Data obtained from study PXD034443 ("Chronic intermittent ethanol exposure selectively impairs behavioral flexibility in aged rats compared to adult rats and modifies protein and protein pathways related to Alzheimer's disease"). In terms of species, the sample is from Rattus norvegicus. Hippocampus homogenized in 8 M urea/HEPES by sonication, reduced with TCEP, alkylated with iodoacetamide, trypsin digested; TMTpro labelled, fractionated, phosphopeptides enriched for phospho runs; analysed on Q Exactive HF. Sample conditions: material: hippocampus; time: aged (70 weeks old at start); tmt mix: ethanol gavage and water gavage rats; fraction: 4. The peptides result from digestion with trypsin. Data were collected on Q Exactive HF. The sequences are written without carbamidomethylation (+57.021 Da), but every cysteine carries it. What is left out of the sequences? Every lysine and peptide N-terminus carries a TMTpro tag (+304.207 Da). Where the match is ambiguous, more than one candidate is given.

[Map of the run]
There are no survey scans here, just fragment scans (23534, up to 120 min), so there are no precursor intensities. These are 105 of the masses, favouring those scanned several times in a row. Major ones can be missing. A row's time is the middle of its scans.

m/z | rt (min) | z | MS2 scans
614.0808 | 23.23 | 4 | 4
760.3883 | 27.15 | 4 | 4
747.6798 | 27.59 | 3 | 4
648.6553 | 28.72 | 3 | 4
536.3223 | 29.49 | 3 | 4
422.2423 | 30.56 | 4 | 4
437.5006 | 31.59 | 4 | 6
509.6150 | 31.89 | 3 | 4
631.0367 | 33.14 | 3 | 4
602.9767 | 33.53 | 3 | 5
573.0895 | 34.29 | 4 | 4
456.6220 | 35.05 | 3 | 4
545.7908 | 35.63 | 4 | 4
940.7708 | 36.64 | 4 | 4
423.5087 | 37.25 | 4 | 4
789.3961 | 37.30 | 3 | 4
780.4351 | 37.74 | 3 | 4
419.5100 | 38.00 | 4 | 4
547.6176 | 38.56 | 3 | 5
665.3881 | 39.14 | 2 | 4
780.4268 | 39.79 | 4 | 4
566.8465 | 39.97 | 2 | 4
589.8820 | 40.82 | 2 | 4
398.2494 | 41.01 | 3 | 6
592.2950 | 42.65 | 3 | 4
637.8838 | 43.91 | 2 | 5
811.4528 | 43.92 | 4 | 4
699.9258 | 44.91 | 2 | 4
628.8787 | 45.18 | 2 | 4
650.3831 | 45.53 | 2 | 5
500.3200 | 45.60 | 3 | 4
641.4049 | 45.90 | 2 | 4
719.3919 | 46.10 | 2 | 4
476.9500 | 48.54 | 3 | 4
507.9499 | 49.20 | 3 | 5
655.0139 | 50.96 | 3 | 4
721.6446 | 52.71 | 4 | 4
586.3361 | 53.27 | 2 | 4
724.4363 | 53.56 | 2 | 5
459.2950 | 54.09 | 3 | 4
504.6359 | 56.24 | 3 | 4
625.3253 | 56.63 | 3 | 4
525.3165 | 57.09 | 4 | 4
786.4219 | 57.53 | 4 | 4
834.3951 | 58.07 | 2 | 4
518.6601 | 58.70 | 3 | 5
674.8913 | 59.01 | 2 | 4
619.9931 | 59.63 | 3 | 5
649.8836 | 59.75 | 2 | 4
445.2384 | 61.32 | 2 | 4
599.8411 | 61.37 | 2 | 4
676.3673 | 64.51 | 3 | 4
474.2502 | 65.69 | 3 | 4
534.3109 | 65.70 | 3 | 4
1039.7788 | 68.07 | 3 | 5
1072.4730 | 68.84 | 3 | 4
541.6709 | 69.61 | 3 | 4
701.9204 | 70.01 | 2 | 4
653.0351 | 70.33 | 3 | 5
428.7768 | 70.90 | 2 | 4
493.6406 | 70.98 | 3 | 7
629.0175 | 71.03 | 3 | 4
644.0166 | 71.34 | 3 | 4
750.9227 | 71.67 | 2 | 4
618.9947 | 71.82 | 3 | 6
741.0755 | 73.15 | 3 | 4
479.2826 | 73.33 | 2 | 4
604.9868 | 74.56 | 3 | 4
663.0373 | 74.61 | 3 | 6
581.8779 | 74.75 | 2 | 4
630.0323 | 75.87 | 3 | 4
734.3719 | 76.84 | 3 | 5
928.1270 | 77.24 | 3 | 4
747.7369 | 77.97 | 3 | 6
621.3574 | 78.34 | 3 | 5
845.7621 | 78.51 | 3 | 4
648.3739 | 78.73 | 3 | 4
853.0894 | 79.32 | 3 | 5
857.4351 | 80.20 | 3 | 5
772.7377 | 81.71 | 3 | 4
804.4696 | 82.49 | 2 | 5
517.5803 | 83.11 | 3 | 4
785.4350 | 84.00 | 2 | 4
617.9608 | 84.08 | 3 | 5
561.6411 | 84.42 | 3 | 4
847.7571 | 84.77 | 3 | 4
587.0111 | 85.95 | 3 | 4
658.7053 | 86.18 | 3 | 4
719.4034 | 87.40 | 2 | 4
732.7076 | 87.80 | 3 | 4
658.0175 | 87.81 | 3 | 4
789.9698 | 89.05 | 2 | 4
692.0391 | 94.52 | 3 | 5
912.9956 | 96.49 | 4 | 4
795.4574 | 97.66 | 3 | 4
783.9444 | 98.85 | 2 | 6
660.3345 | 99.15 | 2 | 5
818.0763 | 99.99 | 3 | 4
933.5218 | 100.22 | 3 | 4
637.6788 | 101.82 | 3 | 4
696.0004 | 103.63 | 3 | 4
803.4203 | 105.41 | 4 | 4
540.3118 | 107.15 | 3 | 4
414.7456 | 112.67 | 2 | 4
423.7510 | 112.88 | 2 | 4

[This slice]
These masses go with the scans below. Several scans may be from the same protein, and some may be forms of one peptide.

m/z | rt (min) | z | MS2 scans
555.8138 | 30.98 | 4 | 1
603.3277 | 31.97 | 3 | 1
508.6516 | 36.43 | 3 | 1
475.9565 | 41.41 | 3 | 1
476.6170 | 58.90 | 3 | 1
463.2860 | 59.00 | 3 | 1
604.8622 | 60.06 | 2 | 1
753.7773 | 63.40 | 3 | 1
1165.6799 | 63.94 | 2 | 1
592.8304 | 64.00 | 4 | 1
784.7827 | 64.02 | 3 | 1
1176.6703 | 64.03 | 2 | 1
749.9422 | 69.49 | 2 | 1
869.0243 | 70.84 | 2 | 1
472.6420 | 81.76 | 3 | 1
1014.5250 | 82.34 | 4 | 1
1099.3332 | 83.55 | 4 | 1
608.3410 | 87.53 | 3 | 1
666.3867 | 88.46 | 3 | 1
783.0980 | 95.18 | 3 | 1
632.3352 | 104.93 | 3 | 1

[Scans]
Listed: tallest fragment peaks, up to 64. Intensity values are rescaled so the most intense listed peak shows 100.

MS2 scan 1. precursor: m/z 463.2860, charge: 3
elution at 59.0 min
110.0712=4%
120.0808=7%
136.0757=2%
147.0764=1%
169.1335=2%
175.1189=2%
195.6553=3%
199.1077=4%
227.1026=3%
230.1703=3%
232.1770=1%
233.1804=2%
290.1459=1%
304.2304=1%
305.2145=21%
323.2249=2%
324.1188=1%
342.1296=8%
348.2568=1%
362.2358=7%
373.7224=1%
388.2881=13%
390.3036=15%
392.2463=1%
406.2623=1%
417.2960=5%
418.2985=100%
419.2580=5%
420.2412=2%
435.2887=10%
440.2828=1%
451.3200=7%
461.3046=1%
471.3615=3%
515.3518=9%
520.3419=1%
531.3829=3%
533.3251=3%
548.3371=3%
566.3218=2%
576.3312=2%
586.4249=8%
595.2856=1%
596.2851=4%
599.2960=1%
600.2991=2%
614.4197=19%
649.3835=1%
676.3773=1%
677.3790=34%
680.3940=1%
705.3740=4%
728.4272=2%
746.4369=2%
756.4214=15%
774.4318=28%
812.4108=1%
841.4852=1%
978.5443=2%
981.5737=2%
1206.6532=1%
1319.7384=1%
Top candidate: IPVPED(-h2o)K [fair, 75%] / IPVPE(-h2o)DK [speculative, 15%]
The doubt is over which residue is modified.
Matched peaks for the leading candidate:
m/z 199.1077: int(PE-CO)
m/z 227.1026: int(PE)
m/z 305.2145: intact tag
m/z 324.1188: int(PED(-h2o))
m/z 390.3036: a1
m/z 418.2985: b1
m/z 451.3200: y1
m/z 515.3518: b2
m/z 548.3371: y2
m/z 586.4249: a3
m/z 614.4197: b3
m/z 677.3790: y3
m/z 756.4214: y4-H2O
m/z 774.4318: y4

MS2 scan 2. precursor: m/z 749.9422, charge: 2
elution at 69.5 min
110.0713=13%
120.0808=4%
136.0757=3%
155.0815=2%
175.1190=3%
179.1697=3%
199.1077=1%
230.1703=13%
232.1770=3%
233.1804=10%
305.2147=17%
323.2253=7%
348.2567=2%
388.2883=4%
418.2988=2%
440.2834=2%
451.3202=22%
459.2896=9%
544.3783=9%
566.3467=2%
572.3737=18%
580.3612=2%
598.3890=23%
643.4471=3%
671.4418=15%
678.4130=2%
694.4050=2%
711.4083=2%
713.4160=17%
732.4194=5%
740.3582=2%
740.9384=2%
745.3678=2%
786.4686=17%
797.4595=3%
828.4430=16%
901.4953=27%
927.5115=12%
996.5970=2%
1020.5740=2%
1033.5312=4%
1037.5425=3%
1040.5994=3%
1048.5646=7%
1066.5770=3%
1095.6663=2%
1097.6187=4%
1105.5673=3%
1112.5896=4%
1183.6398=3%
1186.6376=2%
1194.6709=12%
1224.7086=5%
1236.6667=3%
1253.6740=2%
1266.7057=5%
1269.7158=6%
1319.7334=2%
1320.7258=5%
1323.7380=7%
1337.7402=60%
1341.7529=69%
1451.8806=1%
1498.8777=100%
Top candidate: PGLVDDFK [firm, 99%]
Matched peaks:
m/z 120.0808: immonium F
m/z 305.2147: intact tag
m/z 451.3202: y1
m/z 459.2896: b2
m/z 544.3783: a3
m/z 572.3737: b3
m/z 598.3890: y2
m/z 643.4471: a4
m/z 671.4418: b4
m/z 713.4160: y3
m/z 740.9384: precursor-H2O^2+
m/z 786.4686: b5
m/z 828.4430: y4
m/z 901.4953: b6
m/z 927.5115: y5
m/z 1020.5740: a7
m/z 1040.5994: y6
m/z 1048.5646: b7
m/z 1097.6187: y7
m/z 1498.8777: precursor

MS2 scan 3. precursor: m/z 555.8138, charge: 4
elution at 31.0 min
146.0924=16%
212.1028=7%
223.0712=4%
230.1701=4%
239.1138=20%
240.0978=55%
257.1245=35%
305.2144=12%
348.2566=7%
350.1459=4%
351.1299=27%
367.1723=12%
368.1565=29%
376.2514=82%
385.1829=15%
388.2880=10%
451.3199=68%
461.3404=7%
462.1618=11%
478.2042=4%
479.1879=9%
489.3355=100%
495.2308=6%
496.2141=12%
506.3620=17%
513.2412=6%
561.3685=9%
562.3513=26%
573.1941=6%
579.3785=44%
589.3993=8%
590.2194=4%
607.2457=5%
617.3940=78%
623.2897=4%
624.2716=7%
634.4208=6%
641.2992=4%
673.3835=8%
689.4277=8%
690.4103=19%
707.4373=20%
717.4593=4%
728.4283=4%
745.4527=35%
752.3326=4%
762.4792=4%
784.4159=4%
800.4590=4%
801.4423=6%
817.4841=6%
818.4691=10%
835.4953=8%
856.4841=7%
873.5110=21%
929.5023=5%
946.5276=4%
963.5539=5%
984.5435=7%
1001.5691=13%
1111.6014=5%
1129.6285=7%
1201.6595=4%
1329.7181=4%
Top candidate: ALQQQQQQQQQQK [firm, 99%]
Matched peaks:
m/z 257.1245: int(QQ)
m/z 305.2144: intact tag
m/z 348.2566: a1
m/z 376.2514: b1
m/z 385.1829: int(QQQ)
m/z 451.3199: y1
m/z 461.3404: a2
m/z 489.3355: b2
m/z 513.2412: int(QQQQ)
m/z 561.3685: y2-H2O
m/z 562.3513: y2-NH3
m/z 579.3785: y2
m/z 589.3993: a3
m/z 617.3940: b3
m/z 689.4277: y3-H2O
m/z 690.4103: y3-NH3
m/z 707.4373: y3
m/z 717.4593: a4
m/z 728.4283: b4-NH3
m/z 745.4527: b4
m/z 817.4841: y4-H2O
m/z 818.4691: y4-NH3
m/z 835.4953: y4
m/z 856.4841: b5-NH3
m/z 873.5110: b5
m/z 946.5276: y5-NH3
m/z 963.5539: y5
m/z 984.5435: b6-NH3
m/z 1001.5691: b6
m/z 1129.6285: b7

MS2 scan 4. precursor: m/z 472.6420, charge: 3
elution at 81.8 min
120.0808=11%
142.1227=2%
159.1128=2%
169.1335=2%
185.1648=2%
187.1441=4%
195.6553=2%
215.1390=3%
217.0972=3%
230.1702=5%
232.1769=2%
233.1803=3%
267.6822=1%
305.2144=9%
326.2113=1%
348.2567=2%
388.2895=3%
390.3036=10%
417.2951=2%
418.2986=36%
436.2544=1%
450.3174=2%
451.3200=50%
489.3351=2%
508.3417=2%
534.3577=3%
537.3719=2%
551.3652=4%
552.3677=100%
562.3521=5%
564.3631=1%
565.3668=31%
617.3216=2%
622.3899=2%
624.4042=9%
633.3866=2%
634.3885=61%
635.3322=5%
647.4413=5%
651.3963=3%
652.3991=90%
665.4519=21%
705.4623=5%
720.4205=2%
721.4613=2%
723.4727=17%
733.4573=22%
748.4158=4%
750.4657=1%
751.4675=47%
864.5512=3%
Top candidate: IFSVITK [firm, 99%]
Matched peaks:
m/z 120.0808: immonium F
m/z 187.1441: int(IT-CO)
m/z 215.1390: int(IT)
m/z 267.6822: y2-H2O^2+
m/z 305.2144: intact tag
m/z 390.3036: a1
m/z 418.2986: b1
m/z 451.3200: y1
m/z 534.3577: y2-H2O
m/z 537.3719: a2
m/z 552.3677: y2
m/z 565.3668: b2
m/z 624.4042: a3
m/z 634.3885: b3-H2O
m/z 647.4413: y3-H2O
m/z 652.3991: b3
m/z 665.4519: y3
m/z 723.4727: a4
m/z 733.4573: b4-H2O
m/z 751.4675: b4
m/z 864.5512: b5

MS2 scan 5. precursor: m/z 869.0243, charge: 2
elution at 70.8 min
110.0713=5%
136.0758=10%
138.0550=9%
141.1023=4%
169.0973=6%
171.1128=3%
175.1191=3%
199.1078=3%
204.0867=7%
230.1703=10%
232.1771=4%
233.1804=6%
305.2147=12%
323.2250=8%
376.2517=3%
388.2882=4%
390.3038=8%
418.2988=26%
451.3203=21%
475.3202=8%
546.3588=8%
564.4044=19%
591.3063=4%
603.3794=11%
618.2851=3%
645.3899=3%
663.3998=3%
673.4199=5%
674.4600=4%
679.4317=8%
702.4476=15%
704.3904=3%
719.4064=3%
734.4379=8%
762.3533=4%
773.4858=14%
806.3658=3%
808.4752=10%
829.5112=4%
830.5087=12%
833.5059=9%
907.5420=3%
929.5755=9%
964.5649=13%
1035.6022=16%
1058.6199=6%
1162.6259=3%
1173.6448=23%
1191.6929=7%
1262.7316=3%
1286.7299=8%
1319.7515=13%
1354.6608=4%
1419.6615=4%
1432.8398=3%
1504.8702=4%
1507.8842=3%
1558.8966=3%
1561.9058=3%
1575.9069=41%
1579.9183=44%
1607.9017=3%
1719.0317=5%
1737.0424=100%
Top candidate: LGAGVAGVEDIK [firm, 99%]
Matched peaks:
m/z 171.1128: int(VA)
m/z 305.2147: intact tag
m/z 390.3038: a1
m/z 418.2988: b1
m/z 451.3203: y1
m/z 475.3202: b2
m/z 546.3588: b3
m/z 564.4044: y2
m/z 603.3794: b4
m/z 679.4317: y3
m/z 702.4476: b5
m/z 773.4858: b6
m/z 808.4752: y4
m/z 830.5087: b7
m/z 907.5420: y5
m/z 929.5755: b8
m/z 964.5649: y6
m/z 1035.6022: y7
m/z 1058.6199: b9
m/z 1173.6448: b10
m/z 1191.6929: y9
m/z 1262.7316: y10
m/z 1286.7299: b11
m/z 1319.7515: y11
m/z 1737.0424: precursor

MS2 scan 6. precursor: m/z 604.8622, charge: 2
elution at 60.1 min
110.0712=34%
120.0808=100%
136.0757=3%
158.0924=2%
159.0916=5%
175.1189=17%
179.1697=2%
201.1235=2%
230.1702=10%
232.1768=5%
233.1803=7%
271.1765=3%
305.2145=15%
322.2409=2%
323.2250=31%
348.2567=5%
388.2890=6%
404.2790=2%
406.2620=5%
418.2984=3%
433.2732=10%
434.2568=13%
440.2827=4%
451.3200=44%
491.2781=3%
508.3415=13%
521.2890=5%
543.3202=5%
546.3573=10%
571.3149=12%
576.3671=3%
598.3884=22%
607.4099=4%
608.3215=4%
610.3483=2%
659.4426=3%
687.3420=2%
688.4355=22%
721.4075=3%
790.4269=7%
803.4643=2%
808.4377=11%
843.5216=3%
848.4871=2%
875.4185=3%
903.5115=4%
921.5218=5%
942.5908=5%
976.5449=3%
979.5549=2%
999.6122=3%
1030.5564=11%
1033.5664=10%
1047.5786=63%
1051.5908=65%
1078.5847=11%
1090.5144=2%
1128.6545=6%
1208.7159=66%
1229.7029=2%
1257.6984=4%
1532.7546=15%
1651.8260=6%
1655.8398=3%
Top candidate: TN(deam)SLSLIR [good, 90%]
Matched peaks:
m/z 158.0924: y1-NH3
m/z 175.1189: y1
m/z 271.1765: y2-NH3
m/z 305.2145: intact tag
m/z 406.2620: b1
m/z 521.2890: b2
m/z 608.3215: b3
m/z 688.4355: y6
m/z 721.4075: b4
m/z 790.4269: b5-H2O
m/z 803.4643: y7
m/z 808.4377: b5
m/z 903.5115: b6-H2O
m/z 921.5218: b6
m/z 1208.7159: precursor

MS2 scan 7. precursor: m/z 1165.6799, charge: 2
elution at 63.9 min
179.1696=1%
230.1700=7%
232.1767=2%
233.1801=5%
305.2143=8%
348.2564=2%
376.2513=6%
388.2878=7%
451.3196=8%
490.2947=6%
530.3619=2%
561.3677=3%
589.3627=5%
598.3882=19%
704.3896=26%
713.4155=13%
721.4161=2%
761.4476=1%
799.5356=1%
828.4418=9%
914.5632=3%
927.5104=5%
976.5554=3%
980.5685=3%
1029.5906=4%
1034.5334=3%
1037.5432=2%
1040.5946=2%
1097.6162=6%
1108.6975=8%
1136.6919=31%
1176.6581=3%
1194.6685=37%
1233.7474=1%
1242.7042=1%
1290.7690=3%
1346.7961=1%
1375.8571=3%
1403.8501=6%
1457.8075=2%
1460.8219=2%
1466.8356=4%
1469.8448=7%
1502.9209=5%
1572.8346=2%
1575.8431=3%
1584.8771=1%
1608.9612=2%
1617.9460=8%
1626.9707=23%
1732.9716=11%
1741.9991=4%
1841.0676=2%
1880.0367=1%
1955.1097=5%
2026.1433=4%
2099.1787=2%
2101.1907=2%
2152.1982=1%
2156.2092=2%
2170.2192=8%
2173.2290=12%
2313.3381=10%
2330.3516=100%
Relative to scan 2, the neutral mass is about 831.48 Da heavier. Shared peaks include that scan's y1, y2, y3, y4, y5, y6 and y7. Shifted by that mass: scan 2's b2 to 1290.7690 (b7 here), b3 to 1403.8501 (b8 here), b4 to 1502.9209 (b9 here), b5 to 1617.9460 (b10 here), b6 to 1732.9716 (b11 here).
Top candidate: ANVDKPGLVDDFK [firm, 99%]
Matched peaks:
m/z 305.2143: intact tag
m/z 348.2564: a1
m/z 376.2513: b1
m/z 451.3196: y1
m/z 490.2947: b2
m/z 530.3619: int(KP)
m/z 561.3677: a3
m/z 589.3627: b3
m/z 598.3882: y2
m/z 704.3896: b4
m/z 713.4155: y3
m/z 761.4476: int(NVDK)
m/z 828.4418: y4
m/z 927.5104: y5
m/z 1040.5946: y6
m/z 1097.6162: y7
m/z 1108.6975: a5
m/z 1136.6919: b5
m/z 1176.6581: y8-H2O
m/z 1194.6685: y8
m/z 1233.7474: b6
m/z 1290.7690: b7
m/z 1375.8571: a8
m/z 1403.8501: b8
m/z 1502.9209: b9
m/z 1608.9612: y9-H2O
m/z 1617.9460: b10
m/z 1626.9707: y9
m/z 1732.9716: b11
m/z 1741.9991: y10
m/z 1841.0676: y11
m/z 1880.0367: b12
m/z 1955.1097: y12
m/z 2330.3516: precursor

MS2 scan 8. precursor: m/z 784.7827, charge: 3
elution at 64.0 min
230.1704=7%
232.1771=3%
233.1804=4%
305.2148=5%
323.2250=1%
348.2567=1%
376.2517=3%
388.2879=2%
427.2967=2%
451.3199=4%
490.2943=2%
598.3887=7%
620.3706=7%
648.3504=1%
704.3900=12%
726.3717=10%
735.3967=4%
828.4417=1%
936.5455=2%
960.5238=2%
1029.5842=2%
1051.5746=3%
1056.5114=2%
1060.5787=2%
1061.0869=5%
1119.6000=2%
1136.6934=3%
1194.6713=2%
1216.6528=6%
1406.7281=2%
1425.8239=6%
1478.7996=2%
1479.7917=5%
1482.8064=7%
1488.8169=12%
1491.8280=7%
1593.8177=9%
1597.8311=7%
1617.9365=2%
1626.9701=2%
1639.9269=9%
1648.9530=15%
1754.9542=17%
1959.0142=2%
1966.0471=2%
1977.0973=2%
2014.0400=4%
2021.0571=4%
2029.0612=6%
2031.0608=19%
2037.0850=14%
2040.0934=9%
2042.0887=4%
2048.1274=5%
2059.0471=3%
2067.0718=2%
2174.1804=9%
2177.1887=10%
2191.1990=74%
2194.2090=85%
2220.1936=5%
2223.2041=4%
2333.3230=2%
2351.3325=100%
Top candidate: ANVDKPGLVDDFK with a sodium ion in place of a proton (+21.982 Da); the site is not settled [tentative, 40%] / anything else [tentative, 60%]
Matched peaks:
m/z 305.2148: intact tag
m/z 348.2567: a1
m/z 376.2517: b1
m/z 451.3199: y1
m/z 490.2943: b2
m/z 598.3887: y2
m/z 704.3900: b4
m/z 735.3967: y3
m/z 1119.6000: y7
m/z 1136.6934: b5
m/z 1216.6528: y8
m/z 1617.9365: b10
m/z 1648.9530: y9
m/z 1754.9542: b11
m/z 1977.0973: y12

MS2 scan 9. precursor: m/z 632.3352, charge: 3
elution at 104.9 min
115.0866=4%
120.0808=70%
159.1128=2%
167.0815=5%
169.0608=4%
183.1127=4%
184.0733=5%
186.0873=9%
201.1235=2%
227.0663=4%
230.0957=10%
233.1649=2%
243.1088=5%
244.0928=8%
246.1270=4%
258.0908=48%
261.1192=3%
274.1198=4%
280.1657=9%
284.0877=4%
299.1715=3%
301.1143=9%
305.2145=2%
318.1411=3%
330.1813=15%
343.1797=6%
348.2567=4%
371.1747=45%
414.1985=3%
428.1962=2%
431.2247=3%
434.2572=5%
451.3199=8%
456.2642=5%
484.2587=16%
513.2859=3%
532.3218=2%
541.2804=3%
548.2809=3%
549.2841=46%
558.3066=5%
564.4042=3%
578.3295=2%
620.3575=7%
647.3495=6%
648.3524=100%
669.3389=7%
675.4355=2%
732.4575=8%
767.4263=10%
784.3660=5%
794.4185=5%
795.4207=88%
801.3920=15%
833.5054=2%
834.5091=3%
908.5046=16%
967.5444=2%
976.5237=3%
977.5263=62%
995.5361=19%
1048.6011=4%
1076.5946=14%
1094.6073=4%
Top candidate: EDVFLSVPCILGQN [firm, 99%]
Matched peaks:
m/z 120.0808: immonium F
m/z 183.1127: int(LS-H2O)
m/z 186.0873: int(GQ)
m/z 201.1235: int(LS)
m/z 230.0957: int(PC-CO)
m/z 243.1088: y2-H2O
m/z 244.0928: y2-NH3
m/z 246.1270: int(CI-CO)
m/z 258.0908: int(PC)
m/z 261.1192: y2
m/z 274.1198: int(CI)
m/z 299.1715: int(LGQ)
m/z 301.1143: y3-NH3
m/z 305.2145: intact tag
m/z 318.1411: y3
m/z 371.1747: int(PCI)
m/z 414.1985: y4-NH3
m/z 431.2247: y4
m/z 434.2572: b1
m/z 484.2587: int(PCIL)
m/z 541.2804: int(PCILG)
m/z 549.2841: b2
m/z 620.3575: a3
m/z 648.3524: b3
m/z 669.3389: int(PCILGQ)
m/z 767.4263: a4
m/z 784.3660: y7-NH3
m/z 795.4207: b4
m/z 801.3920: y7
m/z 908.5046: b5
m/z 967.5444: a6
m/z 977.5263: b6-H2O
m/z 995.5361: b6
m/z 1076.5946: b7-H2O
m/z 1094.6073: b7

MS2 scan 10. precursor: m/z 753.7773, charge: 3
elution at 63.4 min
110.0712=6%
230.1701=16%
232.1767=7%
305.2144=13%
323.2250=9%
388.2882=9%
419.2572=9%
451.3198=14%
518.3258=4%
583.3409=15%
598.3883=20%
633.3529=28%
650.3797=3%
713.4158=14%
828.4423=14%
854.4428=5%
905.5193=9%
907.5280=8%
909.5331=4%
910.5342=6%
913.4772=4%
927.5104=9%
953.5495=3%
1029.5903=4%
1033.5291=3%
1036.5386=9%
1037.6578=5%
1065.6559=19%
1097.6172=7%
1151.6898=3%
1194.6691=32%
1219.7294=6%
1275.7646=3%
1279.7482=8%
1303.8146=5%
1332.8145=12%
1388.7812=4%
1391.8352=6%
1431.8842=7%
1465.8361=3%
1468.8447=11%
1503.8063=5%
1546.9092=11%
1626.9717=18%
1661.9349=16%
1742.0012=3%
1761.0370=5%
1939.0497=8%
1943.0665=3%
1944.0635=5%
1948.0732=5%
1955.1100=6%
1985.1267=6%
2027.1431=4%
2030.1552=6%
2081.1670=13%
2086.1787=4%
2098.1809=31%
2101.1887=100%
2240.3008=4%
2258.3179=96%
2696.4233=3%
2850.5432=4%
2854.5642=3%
Against scan 7, this peptide measures about 71.04 Da lighter. The peaks in common include scan 7's y2, y3, y4, y5, y7, y8, y9 and y10. Moved by the same mass: that scan's b2 to 419.2572 (b1 here), b3 to 518.3258 (b2 here), b4 to 633.3529 (b3 here), b5 to 1065.6559 (b4 here), b7 to 1219.7294 (b6 here).
Top candidate: NVDKPGLVDDFK [firm, 99%]
Matched peaks:
m/z 305.2144: intact tag
m/z 419.2572: b1
m/z 451.3198: y1
m/z 518.3258: b2
m/z 598.3883: y2
m/z 633.3529: b3
m/z 713.4158: y3
m/z 828.4423: y4
m/z 927.5104: y5
m/z 1037.6578: a4
m/z 1065.6559: b4
m/z 1097.6172: y7
m/z 1194.6691: y8
m/z 1219.7294: b6
m/z 1332.8145: b7
m/z 1431.8842: b8
m/z 1546.9092: b9
m/z 1626.9717: y9
m/z 1661.9349: b10
m/z 1742.0012: y10

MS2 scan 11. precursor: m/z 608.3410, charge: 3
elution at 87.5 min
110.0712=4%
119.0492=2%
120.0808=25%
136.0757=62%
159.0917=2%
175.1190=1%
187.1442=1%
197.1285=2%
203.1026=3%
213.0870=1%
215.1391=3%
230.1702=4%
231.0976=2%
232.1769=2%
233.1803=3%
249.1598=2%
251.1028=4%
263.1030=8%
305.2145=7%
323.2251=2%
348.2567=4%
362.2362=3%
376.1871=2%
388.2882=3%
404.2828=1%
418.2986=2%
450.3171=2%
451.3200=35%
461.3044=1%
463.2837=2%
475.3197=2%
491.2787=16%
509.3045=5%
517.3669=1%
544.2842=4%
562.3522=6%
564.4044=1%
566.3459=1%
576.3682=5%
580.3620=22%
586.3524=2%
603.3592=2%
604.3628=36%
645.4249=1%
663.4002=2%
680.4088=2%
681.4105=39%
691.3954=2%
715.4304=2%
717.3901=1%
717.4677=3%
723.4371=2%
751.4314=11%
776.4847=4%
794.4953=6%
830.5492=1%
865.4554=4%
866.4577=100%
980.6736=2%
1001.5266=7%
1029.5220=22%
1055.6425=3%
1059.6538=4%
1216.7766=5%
Top candidate: GELFDYLTEK [firm, 99%]
Matched peaks:
m/z 120.0808: immonium F
m/z 136.0757: immonium Y
m/z 187.1442: int(LT-CO)
m/z 197.1285: int(LT-H2O)
m/z 203.1026: int(TE-CO)
m/z 213.0870: int(TE-H2O)
m/z 215.1391: int(LT)
m/z 231.0976: int(TE)
m/z 263.1030: int(FD)
m/z 305.2145: intact tag
m/z 362.2362: b1
m/z 376.1871: int(LFD)
m/z 451.3200: y1
m/z 463.2837: a2
m/z 491.2787: b2
m/z 562.3522: y2-H2O
m/z 576.3682: a3
m/z 580.3620: y2
m/z 586.3524: b3-H2O
m/z 604.3628: b3
m/z 663.4002: y3-H2O
m/z 681.4105: y3
m/z 723.4371: a4
m/z 751.4314: b4
m/z 776.4847: y4-H2O
m/z 794.4953: y4
m/z 866.4577: b5
m/z 1001.5266: a6
m/z 1029.5220: b6

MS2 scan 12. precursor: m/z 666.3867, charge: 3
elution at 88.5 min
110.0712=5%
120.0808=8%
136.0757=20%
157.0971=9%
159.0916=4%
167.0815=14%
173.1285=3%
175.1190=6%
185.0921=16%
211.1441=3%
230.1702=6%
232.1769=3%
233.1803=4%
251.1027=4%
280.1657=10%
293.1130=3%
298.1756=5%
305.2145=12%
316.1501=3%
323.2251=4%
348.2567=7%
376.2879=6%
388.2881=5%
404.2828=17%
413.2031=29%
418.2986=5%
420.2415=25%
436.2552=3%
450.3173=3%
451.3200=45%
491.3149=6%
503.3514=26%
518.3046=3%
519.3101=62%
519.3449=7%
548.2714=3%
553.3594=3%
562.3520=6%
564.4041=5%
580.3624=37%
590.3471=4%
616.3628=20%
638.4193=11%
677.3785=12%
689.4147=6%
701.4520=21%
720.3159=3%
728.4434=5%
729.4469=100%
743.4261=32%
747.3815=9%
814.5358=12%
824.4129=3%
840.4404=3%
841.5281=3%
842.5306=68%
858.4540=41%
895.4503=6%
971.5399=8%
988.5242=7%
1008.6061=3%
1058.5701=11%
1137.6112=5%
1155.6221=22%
Top candidate: DVPLLPSLDYEK [firm, 99%]
Matched peaks:
m/z 136.0757: immonium Y
m/z 157.0971: int(PS-CO)
m/z 167.0815: int(PS-H2O)
m/z 185.0921: int(PS)
m/z 211.1441: int(PL)
m/z 280.1657: int(LPS-H2O)
m/z 293.1130: int(YE)
m/z 298.1756: int(LPS)
m/z 305.2145: intact tag
m/z 316.1501: int(SLD)
m/z 413.2031: int(PSLD)
m/z 420.2415: b1
m/z 451.3200: y1
m/z 491.3149: a2
m/z 519.3101: b2
m/z 562.3520: y2-H2O
m/z 580.3624: y2
m/z 616.3628: b3
m/z 701.4520: a4
m/z 729.4469: b4
m/z 743.4261: y3
m/z 814.5358: a5
m/z 840.4404: y4-H2O
m/z 842.5306: b5
m/z 858.4540: y4
m/z 971.5399: y5
m/z 1008.6061: b7-H2O
m/z 1058.5701: y6
m/z 1137.6112: y7-H2O
m/z 1155.6221: y7

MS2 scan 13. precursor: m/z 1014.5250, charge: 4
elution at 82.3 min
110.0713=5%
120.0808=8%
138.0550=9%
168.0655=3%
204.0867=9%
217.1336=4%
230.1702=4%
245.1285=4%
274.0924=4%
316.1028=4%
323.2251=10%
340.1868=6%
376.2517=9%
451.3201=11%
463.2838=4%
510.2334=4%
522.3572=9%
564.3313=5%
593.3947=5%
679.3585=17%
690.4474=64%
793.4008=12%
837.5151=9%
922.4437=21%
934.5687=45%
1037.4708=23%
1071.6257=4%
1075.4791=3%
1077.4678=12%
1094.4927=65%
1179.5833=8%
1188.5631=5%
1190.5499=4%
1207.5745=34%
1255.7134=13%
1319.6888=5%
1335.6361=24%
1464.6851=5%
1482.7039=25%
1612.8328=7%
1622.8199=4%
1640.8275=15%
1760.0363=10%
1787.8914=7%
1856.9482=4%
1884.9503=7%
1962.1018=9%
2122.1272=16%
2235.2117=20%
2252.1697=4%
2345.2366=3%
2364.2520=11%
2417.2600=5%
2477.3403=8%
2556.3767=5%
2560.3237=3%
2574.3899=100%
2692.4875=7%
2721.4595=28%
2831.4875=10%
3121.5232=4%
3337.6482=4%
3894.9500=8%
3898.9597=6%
Top candidate: unassigned

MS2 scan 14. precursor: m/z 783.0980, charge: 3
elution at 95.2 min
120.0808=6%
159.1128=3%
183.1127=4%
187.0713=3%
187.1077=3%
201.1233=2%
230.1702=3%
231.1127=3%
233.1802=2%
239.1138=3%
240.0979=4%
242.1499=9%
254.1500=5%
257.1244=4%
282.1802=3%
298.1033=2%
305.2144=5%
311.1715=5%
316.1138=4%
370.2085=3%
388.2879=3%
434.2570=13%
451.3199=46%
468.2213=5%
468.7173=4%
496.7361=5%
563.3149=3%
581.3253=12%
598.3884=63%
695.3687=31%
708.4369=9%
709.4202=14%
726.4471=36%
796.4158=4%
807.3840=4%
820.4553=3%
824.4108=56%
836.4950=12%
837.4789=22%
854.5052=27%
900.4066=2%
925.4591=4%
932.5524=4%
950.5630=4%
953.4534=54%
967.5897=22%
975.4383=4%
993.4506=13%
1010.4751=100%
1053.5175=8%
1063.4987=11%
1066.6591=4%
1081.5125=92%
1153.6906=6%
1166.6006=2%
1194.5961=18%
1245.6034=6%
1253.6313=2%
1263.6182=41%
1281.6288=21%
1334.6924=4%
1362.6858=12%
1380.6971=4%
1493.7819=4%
Top candidate: EFNEEGALSVLQQFK [firm, 99%]
Matched peaks:
m/z 120.0808: immonium F
m/z 159.1128: int(SV-CO)
m/z 183.1127: int(LS-H2O)
m/z 187.0713: int(EG)
m/z 187.1077: int(SV)
m/z 201.1233: int(LS)
m/z 242.1499: int(LQ)
m/z 257.1244: int(QQ)
m/z 298.1033: int(EEG-H2O)
m/z 305.2144: intact tag
m/z 316.1138: int(EEG)
m/z 370.2085: int(LQQ)
m/z 434.2570: b1
m/z 451.3199: y1
m/z 563.3149: b2-H2O
m/z 581.3253: b2
m/z 598.3884: y2
m/z 695.3687: b3
m/z 708.4369: y3-H2O
m/z 709.4202: y3-NH3
m/z 726.4471: y3
m/z 796.4158: a4
m/z 807.3840: b4-NH3
m/z 824.4108: b4
m/z 836.4950: y4-H2O
m/z 837.4789: y4-NH3
m/z 854.5052: y4
m/z 925.4591: a5
m/z 950.5630: y5-NH3
m/z 953.4534: b5
m/z 967.5897: y5
m/z 993.4506: b6-NH3
m/z 1010.4751: b6
m/z 1053.5175: a7
m/z 1063.4987: b7-H2O
m/z 1066.6591: y6
m/z 1081.5125: b7
m/z 1153.6906: y7
m/z 1166.6006: a8
m/z 1194.5961: b8
m/z 1253.6313: a9
m/z 1263.6182: b9-H2O
m/z 1281.6288: b9
m/z 1362.6858: b10-H2O
m/z 1380.6971: b10
m/z 1493.7819: b11

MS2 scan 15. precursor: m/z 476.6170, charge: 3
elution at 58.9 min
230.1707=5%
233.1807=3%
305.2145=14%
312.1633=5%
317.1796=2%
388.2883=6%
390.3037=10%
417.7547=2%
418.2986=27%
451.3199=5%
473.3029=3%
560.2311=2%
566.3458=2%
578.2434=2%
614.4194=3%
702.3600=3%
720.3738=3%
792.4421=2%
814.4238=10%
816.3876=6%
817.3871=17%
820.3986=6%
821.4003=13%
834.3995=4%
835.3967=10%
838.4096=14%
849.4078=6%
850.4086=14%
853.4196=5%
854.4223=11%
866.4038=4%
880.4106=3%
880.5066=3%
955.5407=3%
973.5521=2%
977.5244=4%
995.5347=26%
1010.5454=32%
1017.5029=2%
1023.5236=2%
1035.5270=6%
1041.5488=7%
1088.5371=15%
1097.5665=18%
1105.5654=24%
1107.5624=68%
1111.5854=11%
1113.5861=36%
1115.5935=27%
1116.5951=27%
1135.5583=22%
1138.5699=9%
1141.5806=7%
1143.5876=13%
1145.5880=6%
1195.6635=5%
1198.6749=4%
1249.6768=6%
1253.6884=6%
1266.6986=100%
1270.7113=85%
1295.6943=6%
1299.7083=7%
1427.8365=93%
Top candidate: IPVPEDK with a sodium ion in place of a proton (+21.982 Da) (unlocalised) [speculative, 30%] / anything else [fair, 70%]
Matched peaks:
m/z 305.2145: intact tag
m/z 390.3037: a1
m/z 418.2986: b1
m/z 451.3199: y1
m/z 566.3458: y2
m/z 614.4194: b3
m/z 814.4238: y4
m/z 977.5244: b6
m/z 1010.5454: y6
m/z 1427.8365: precursor

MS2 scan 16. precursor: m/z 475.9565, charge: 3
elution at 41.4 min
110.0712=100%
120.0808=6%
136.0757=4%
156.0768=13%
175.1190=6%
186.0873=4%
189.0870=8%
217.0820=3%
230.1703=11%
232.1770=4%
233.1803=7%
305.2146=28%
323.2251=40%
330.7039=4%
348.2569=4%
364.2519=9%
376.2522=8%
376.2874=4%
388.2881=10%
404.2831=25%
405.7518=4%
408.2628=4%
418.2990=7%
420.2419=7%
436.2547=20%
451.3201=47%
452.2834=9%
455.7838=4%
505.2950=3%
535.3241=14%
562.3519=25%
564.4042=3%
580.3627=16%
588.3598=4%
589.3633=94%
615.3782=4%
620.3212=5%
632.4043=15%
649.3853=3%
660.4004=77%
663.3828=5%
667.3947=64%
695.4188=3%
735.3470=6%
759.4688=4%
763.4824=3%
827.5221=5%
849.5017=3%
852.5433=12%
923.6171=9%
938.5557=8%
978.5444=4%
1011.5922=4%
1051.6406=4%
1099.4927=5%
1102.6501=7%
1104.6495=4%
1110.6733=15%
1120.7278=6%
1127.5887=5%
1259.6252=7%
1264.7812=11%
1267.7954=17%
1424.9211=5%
Top candidate: VANAVSEK [firm, 99%]
Matched peaks:
m/z 186.0873: int(AN)
m/z 189.0870: int(SE-CO)
m/z 217.0820: int(SE)
m/z 305.2146: intact tag
m/z 376.2874: a1
m/z 404.2831: b1
m/z 451.3201: y1
m/z 562.3519: y2-H2O
m/z 580.3627: y2
m/z 589.3633: b3
m/z 632.4043: a4
m/z 649.3853: y3-H2O
m/z 660.4004: b4
m/z 667.3947: y3
m/z 759.4688: b5

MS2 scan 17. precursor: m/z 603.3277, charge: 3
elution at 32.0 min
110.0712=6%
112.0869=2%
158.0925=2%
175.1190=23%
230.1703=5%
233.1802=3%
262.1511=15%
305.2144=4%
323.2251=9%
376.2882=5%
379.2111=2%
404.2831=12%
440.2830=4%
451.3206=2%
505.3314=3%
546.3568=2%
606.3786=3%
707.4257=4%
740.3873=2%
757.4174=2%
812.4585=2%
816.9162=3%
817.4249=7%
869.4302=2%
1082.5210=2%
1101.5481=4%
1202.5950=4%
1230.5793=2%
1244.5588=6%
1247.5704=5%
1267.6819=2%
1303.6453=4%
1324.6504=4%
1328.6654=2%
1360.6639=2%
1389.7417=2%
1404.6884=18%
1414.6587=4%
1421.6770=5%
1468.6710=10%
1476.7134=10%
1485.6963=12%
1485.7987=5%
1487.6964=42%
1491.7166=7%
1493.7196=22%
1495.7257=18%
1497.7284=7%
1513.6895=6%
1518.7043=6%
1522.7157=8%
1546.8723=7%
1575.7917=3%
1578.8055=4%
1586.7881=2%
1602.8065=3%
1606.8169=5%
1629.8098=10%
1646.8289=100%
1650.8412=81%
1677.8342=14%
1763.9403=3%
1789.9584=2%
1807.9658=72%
Top candidate: unassigned

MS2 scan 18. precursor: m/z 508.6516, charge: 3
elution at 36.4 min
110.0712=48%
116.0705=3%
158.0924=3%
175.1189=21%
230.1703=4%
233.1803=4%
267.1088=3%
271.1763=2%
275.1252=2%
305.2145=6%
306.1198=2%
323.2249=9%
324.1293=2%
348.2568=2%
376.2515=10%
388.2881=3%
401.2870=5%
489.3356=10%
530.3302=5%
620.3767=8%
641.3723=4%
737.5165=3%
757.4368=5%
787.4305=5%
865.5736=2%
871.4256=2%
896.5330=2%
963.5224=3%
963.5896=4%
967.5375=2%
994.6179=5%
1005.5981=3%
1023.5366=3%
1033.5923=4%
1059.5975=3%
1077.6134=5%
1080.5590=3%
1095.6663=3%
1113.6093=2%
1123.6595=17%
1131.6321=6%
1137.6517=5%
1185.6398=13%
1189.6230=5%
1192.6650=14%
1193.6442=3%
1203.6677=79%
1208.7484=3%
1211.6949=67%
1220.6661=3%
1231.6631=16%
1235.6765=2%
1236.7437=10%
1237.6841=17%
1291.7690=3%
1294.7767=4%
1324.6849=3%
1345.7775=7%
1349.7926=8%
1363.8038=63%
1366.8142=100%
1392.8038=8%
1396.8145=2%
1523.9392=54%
Top candidate: KQEELLR [good, 90%]
Matched peaks:
m/z 158.0924: y1-NH3
m/z 175.1189: y1
m/z 271.1763: y2-NH3
m/z 305.2145: intact tag
m/z 401.2870: y3
m/z 530.3302: y4
m/z 737.5165: b1
m/z 787.4305: y6
m/z 865.5736: b2
m/z 994.6179: b3
m/z 1095.6663: a4
m/z 1123.6595: b4
m/z 1208.7484: a5
m/z 1236.7437: b5
m/z 1523.9392: precursor

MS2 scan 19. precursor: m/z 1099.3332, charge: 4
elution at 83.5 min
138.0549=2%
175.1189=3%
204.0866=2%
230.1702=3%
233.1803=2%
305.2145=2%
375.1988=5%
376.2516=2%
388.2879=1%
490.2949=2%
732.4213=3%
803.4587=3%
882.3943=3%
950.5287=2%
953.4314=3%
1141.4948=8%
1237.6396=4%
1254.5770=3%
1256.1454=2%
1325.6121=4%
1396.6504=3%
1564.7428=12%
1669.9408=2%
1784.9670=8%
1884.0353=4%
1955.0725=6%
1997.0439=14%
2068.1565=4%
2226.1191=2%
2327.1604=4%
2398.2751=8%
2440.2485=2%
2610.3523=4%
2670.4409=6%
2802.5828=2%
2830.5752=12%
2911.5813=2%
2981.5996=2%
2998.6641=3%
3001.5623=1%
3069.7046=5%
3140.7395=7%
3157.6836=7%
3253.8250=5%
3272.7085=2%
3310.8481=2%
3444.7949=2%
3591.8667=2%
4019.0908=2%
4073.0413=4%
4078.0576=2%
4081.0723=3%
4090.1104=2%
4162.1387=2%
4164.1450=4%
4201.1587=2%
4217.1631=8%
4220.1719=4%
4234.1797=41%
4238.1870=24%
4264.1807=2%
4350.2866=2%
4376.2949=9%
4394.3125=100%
Top candidate: ANLEAFTADKDVAITNDKPAAAIGMAGSFTDAER [firm, 99%]
Matched peaks:
m/z 175.1189: y1
m/z 305.2145: intact tag
m/z 375.1988: y3
m/z 376.2516: b1
m/z 490.2949: b2
m/z 732.4213: b4
m/z 803.4587: b5
m/z 882.3943: y8
m/z 950.5287: b6
m/z 953.4314: y9
m/z 1141.4948: y11
m/z 1237.6396: b9
m/z 1254.5770: y12
m/z 1256.1454: y22^2+
m/z 1325.6121: y13
m/z 1396.6504: y14
m/z 1564.7428: y16
m/z 1669.9408: b10
m/z 1784.9670: b11
m/z 1884.0353: b12
m/z 1955.0725: b13
m/z 1997.0439: y17
m/z 2068.1565: b14
m/z 2226.1191: y19
m/z 2327.1604: y20
m/z 2398.2751: b17
m/z 2440.2485: y21
m/z 2610.3523: y23
m/z 2802.5828: a18
m/z 2830.5752: b18
m/z 2998.6641: b20
m/z 3069.7046: b21
m/z 3140.7395: b22
m/z 3157.6836: y25
m/z 3253.8250: b23
m/z 3272.7085: y26
m/z 3310.8481: b24
m/z 3444.7949: y28
m/z 3591.8667: y29
m/z 4019.0908: y33
m/z 4220.1719: b33
m/z 4394.3125: precursor

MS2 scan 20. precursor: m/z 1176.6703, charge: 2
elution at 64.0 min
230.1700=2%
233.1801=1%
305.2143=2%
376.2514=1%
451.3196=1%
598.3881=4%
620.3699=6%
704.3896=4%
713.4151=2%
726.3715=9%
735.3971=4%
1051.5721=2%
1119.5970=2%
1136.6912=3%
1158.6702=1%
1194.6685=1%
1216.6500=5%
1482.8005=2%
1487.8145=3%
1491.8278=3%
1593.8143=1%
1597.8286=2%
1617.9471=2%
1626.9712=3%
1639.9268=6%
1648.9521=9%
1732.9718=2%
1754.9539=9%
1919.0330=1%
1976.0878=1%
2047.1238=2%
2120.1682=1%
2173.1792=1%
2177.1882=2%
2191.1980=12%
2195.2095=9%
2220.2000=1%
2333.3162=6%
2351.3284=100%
Against scan 7, this peptide measures about 21.98 Da heavier. The peaks in common include that scan's b1, b4, b5, y1, y2 and y3. Moved by the same mass: scan 7's b10 to 1639.9268, b11 to 1754.9539, y7 to 1119.5970, y8 to 1216.6500, y9 to 1648.9521.
Top candidate: ANVDKPGLVDDFK, carrying a sodium ion in place of a proton (+21.982 Da) at an undetermined site [good, 90%]
Matched peaks:
m/z 305.2143: intact tag
m/z 376.2514: b1
m/z 451.3196: y1
m/z 598.3881: y2
m/z 704.3896: b4
m/z 713.4151: y3
m/z 1119.5970: y7
m/z 1136.6912: b5
m/z 1216.6500: y8
m/z 1639.9268: b10
m/z 1648.9521: y9
m/z 1754.9539: b11

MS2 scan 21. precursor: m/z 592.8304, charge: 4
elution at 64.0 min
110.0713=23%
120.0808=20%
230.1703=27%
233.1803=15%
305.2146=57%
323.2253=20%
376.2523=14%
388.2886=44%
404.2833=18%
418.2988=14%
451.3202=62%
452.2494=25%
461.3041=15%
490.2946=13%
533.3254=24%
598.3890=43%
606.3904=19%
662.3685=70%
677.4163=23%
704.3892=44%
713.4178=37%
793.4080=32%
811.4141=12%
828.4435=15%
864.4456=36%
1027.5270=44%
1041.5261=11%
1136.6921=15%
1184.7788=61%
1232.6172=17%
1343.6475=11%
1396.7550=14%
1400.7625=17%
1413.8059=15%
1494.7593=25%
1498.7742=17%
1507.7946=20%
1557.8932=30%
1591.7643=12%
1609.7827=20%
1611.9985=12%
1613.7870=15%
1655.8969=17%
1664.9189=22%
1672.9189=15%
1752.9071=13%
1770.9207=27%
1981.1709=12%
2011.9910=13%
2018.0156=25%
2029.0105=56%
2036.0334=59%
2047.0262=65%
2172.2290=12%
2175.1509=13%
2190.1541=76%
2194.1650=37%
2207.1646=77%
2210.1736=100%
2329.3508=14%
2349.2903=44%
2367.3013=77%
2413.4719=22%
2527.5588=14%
Relative to scan 7, this peptide measures about 37.95 Da heavier. The peaks in common include that scan's b1, b2, b4, b5, y1, y2 and y3. Moved by the same mass: that scan's b10 to 1655.8969, b11 to 1770.9207, y8 to 1232.6172, y9 to 1664.9189.
Top candidate: ANVDKPGLVDDFK and a calcium ion in place of two protons (+37.947 Da), position not fixed by the fragments [good, 90%]
Matched peaks:
m/z 120.0808: immonium F
m/z 305.2146: intact tag
m/z 376.2523: b1
m/z 451.3202: y1
m/z 490.2946: b2
m/z 598.3890: y2
m/z 704.3892: b4
m/z 713.4178: y3
m/z 828.4435: b10^2+
m/z 1136.6921: b5
m/z 1232.6172: y8
m/z 1655.8969: b10
m/z 1664.9189: y9
m/z 1752.9071: b11-H2O
m/z 1770.9207: b11

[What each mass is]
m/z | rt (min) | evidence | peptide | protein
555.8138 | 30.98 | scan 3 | ALQQQQQQQQQQK | Gigyf2
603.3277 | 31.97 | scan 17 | not assigned | -
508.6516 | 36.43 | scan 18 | KQEELLR | Gigyf2
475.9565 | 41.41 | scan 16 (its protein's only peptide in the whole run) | VANAVSEK | Casp9 (rests on one peptide)
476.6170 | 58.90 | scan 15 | IPVPEDK plus a sodium ion in place of a proton (+21.982 Da), site not determined (only a guess) | Atp5pd, if the peptide is right
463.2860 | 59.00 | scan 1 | IPVPED(-h2o)K (site uncertain) | Atp5pd
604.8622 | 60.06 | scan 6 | TN(deam)SLSLIR | Hycc2
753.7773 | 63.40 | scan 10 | NVDKPGLVDDFK | Atp5pd
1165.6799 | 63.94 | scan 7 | ANVDKPGLVDDFK | Atp5pd
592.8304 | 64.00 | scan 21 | ANVDKPGLVDDFK with a calcium ion in place of two protons (+37.947 Da); the site is not settled | Atp5pd
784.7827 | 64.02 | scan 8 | ANVDKPGLVDDFK, carrying a sodium ion in place of a proton (+21.982 Da) at an undetermined site (only a guess) | Atp5pd, if the peptide is right
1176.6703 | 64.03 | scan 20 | ANVDKPGLVDDFK with a sodium ion in place of a proton (+21.982 Da) (unlocalised) | Atp5pd
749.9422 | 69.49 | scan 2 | PGLVDDFK | Atp5pd
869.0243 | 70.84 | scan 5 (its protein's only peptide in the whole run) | LGAGVAGVEDIK | Rps6kc1 (rests on one peptide)
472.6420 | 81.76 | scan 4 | IFSVITK | Rasa3
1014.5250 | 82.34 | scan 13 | not assigned | -
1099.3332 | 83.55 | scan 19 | ANLEAFTADKDVAITNDKPAAAIGMAGSFTDAER | Kif5b
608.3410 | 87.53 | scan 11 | GELFDYLTEK | Phkg2 (or a close relative)
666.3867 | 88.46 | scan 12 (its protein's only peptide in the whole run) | DVPLLPSLDYEK | Armc9 (rests on one peptide)
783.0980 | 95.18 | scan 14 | EFNEEGALSVLQQFK | Hnrnpr
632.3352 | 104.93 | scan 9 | EDVFLSVPCILGQN | Ldha

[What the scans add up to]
- Scans 1, 2, 7, 10, 20 and 21: 4 peptides of ATP synthase peripheral stalk subunit d, mitochondrial (Atp5pd, P31399). These scans cover residues 59-71 and 79-85 of its 161 residues. Scans 8 and 15 may belong here too.
- Scans 3 and 18: 2 peptides of GRB10 interacting GYF protein 2 (Gigyf2, A0A096MKC0). These scans cover residues 836-842 and 975-987 of its 1307 residues.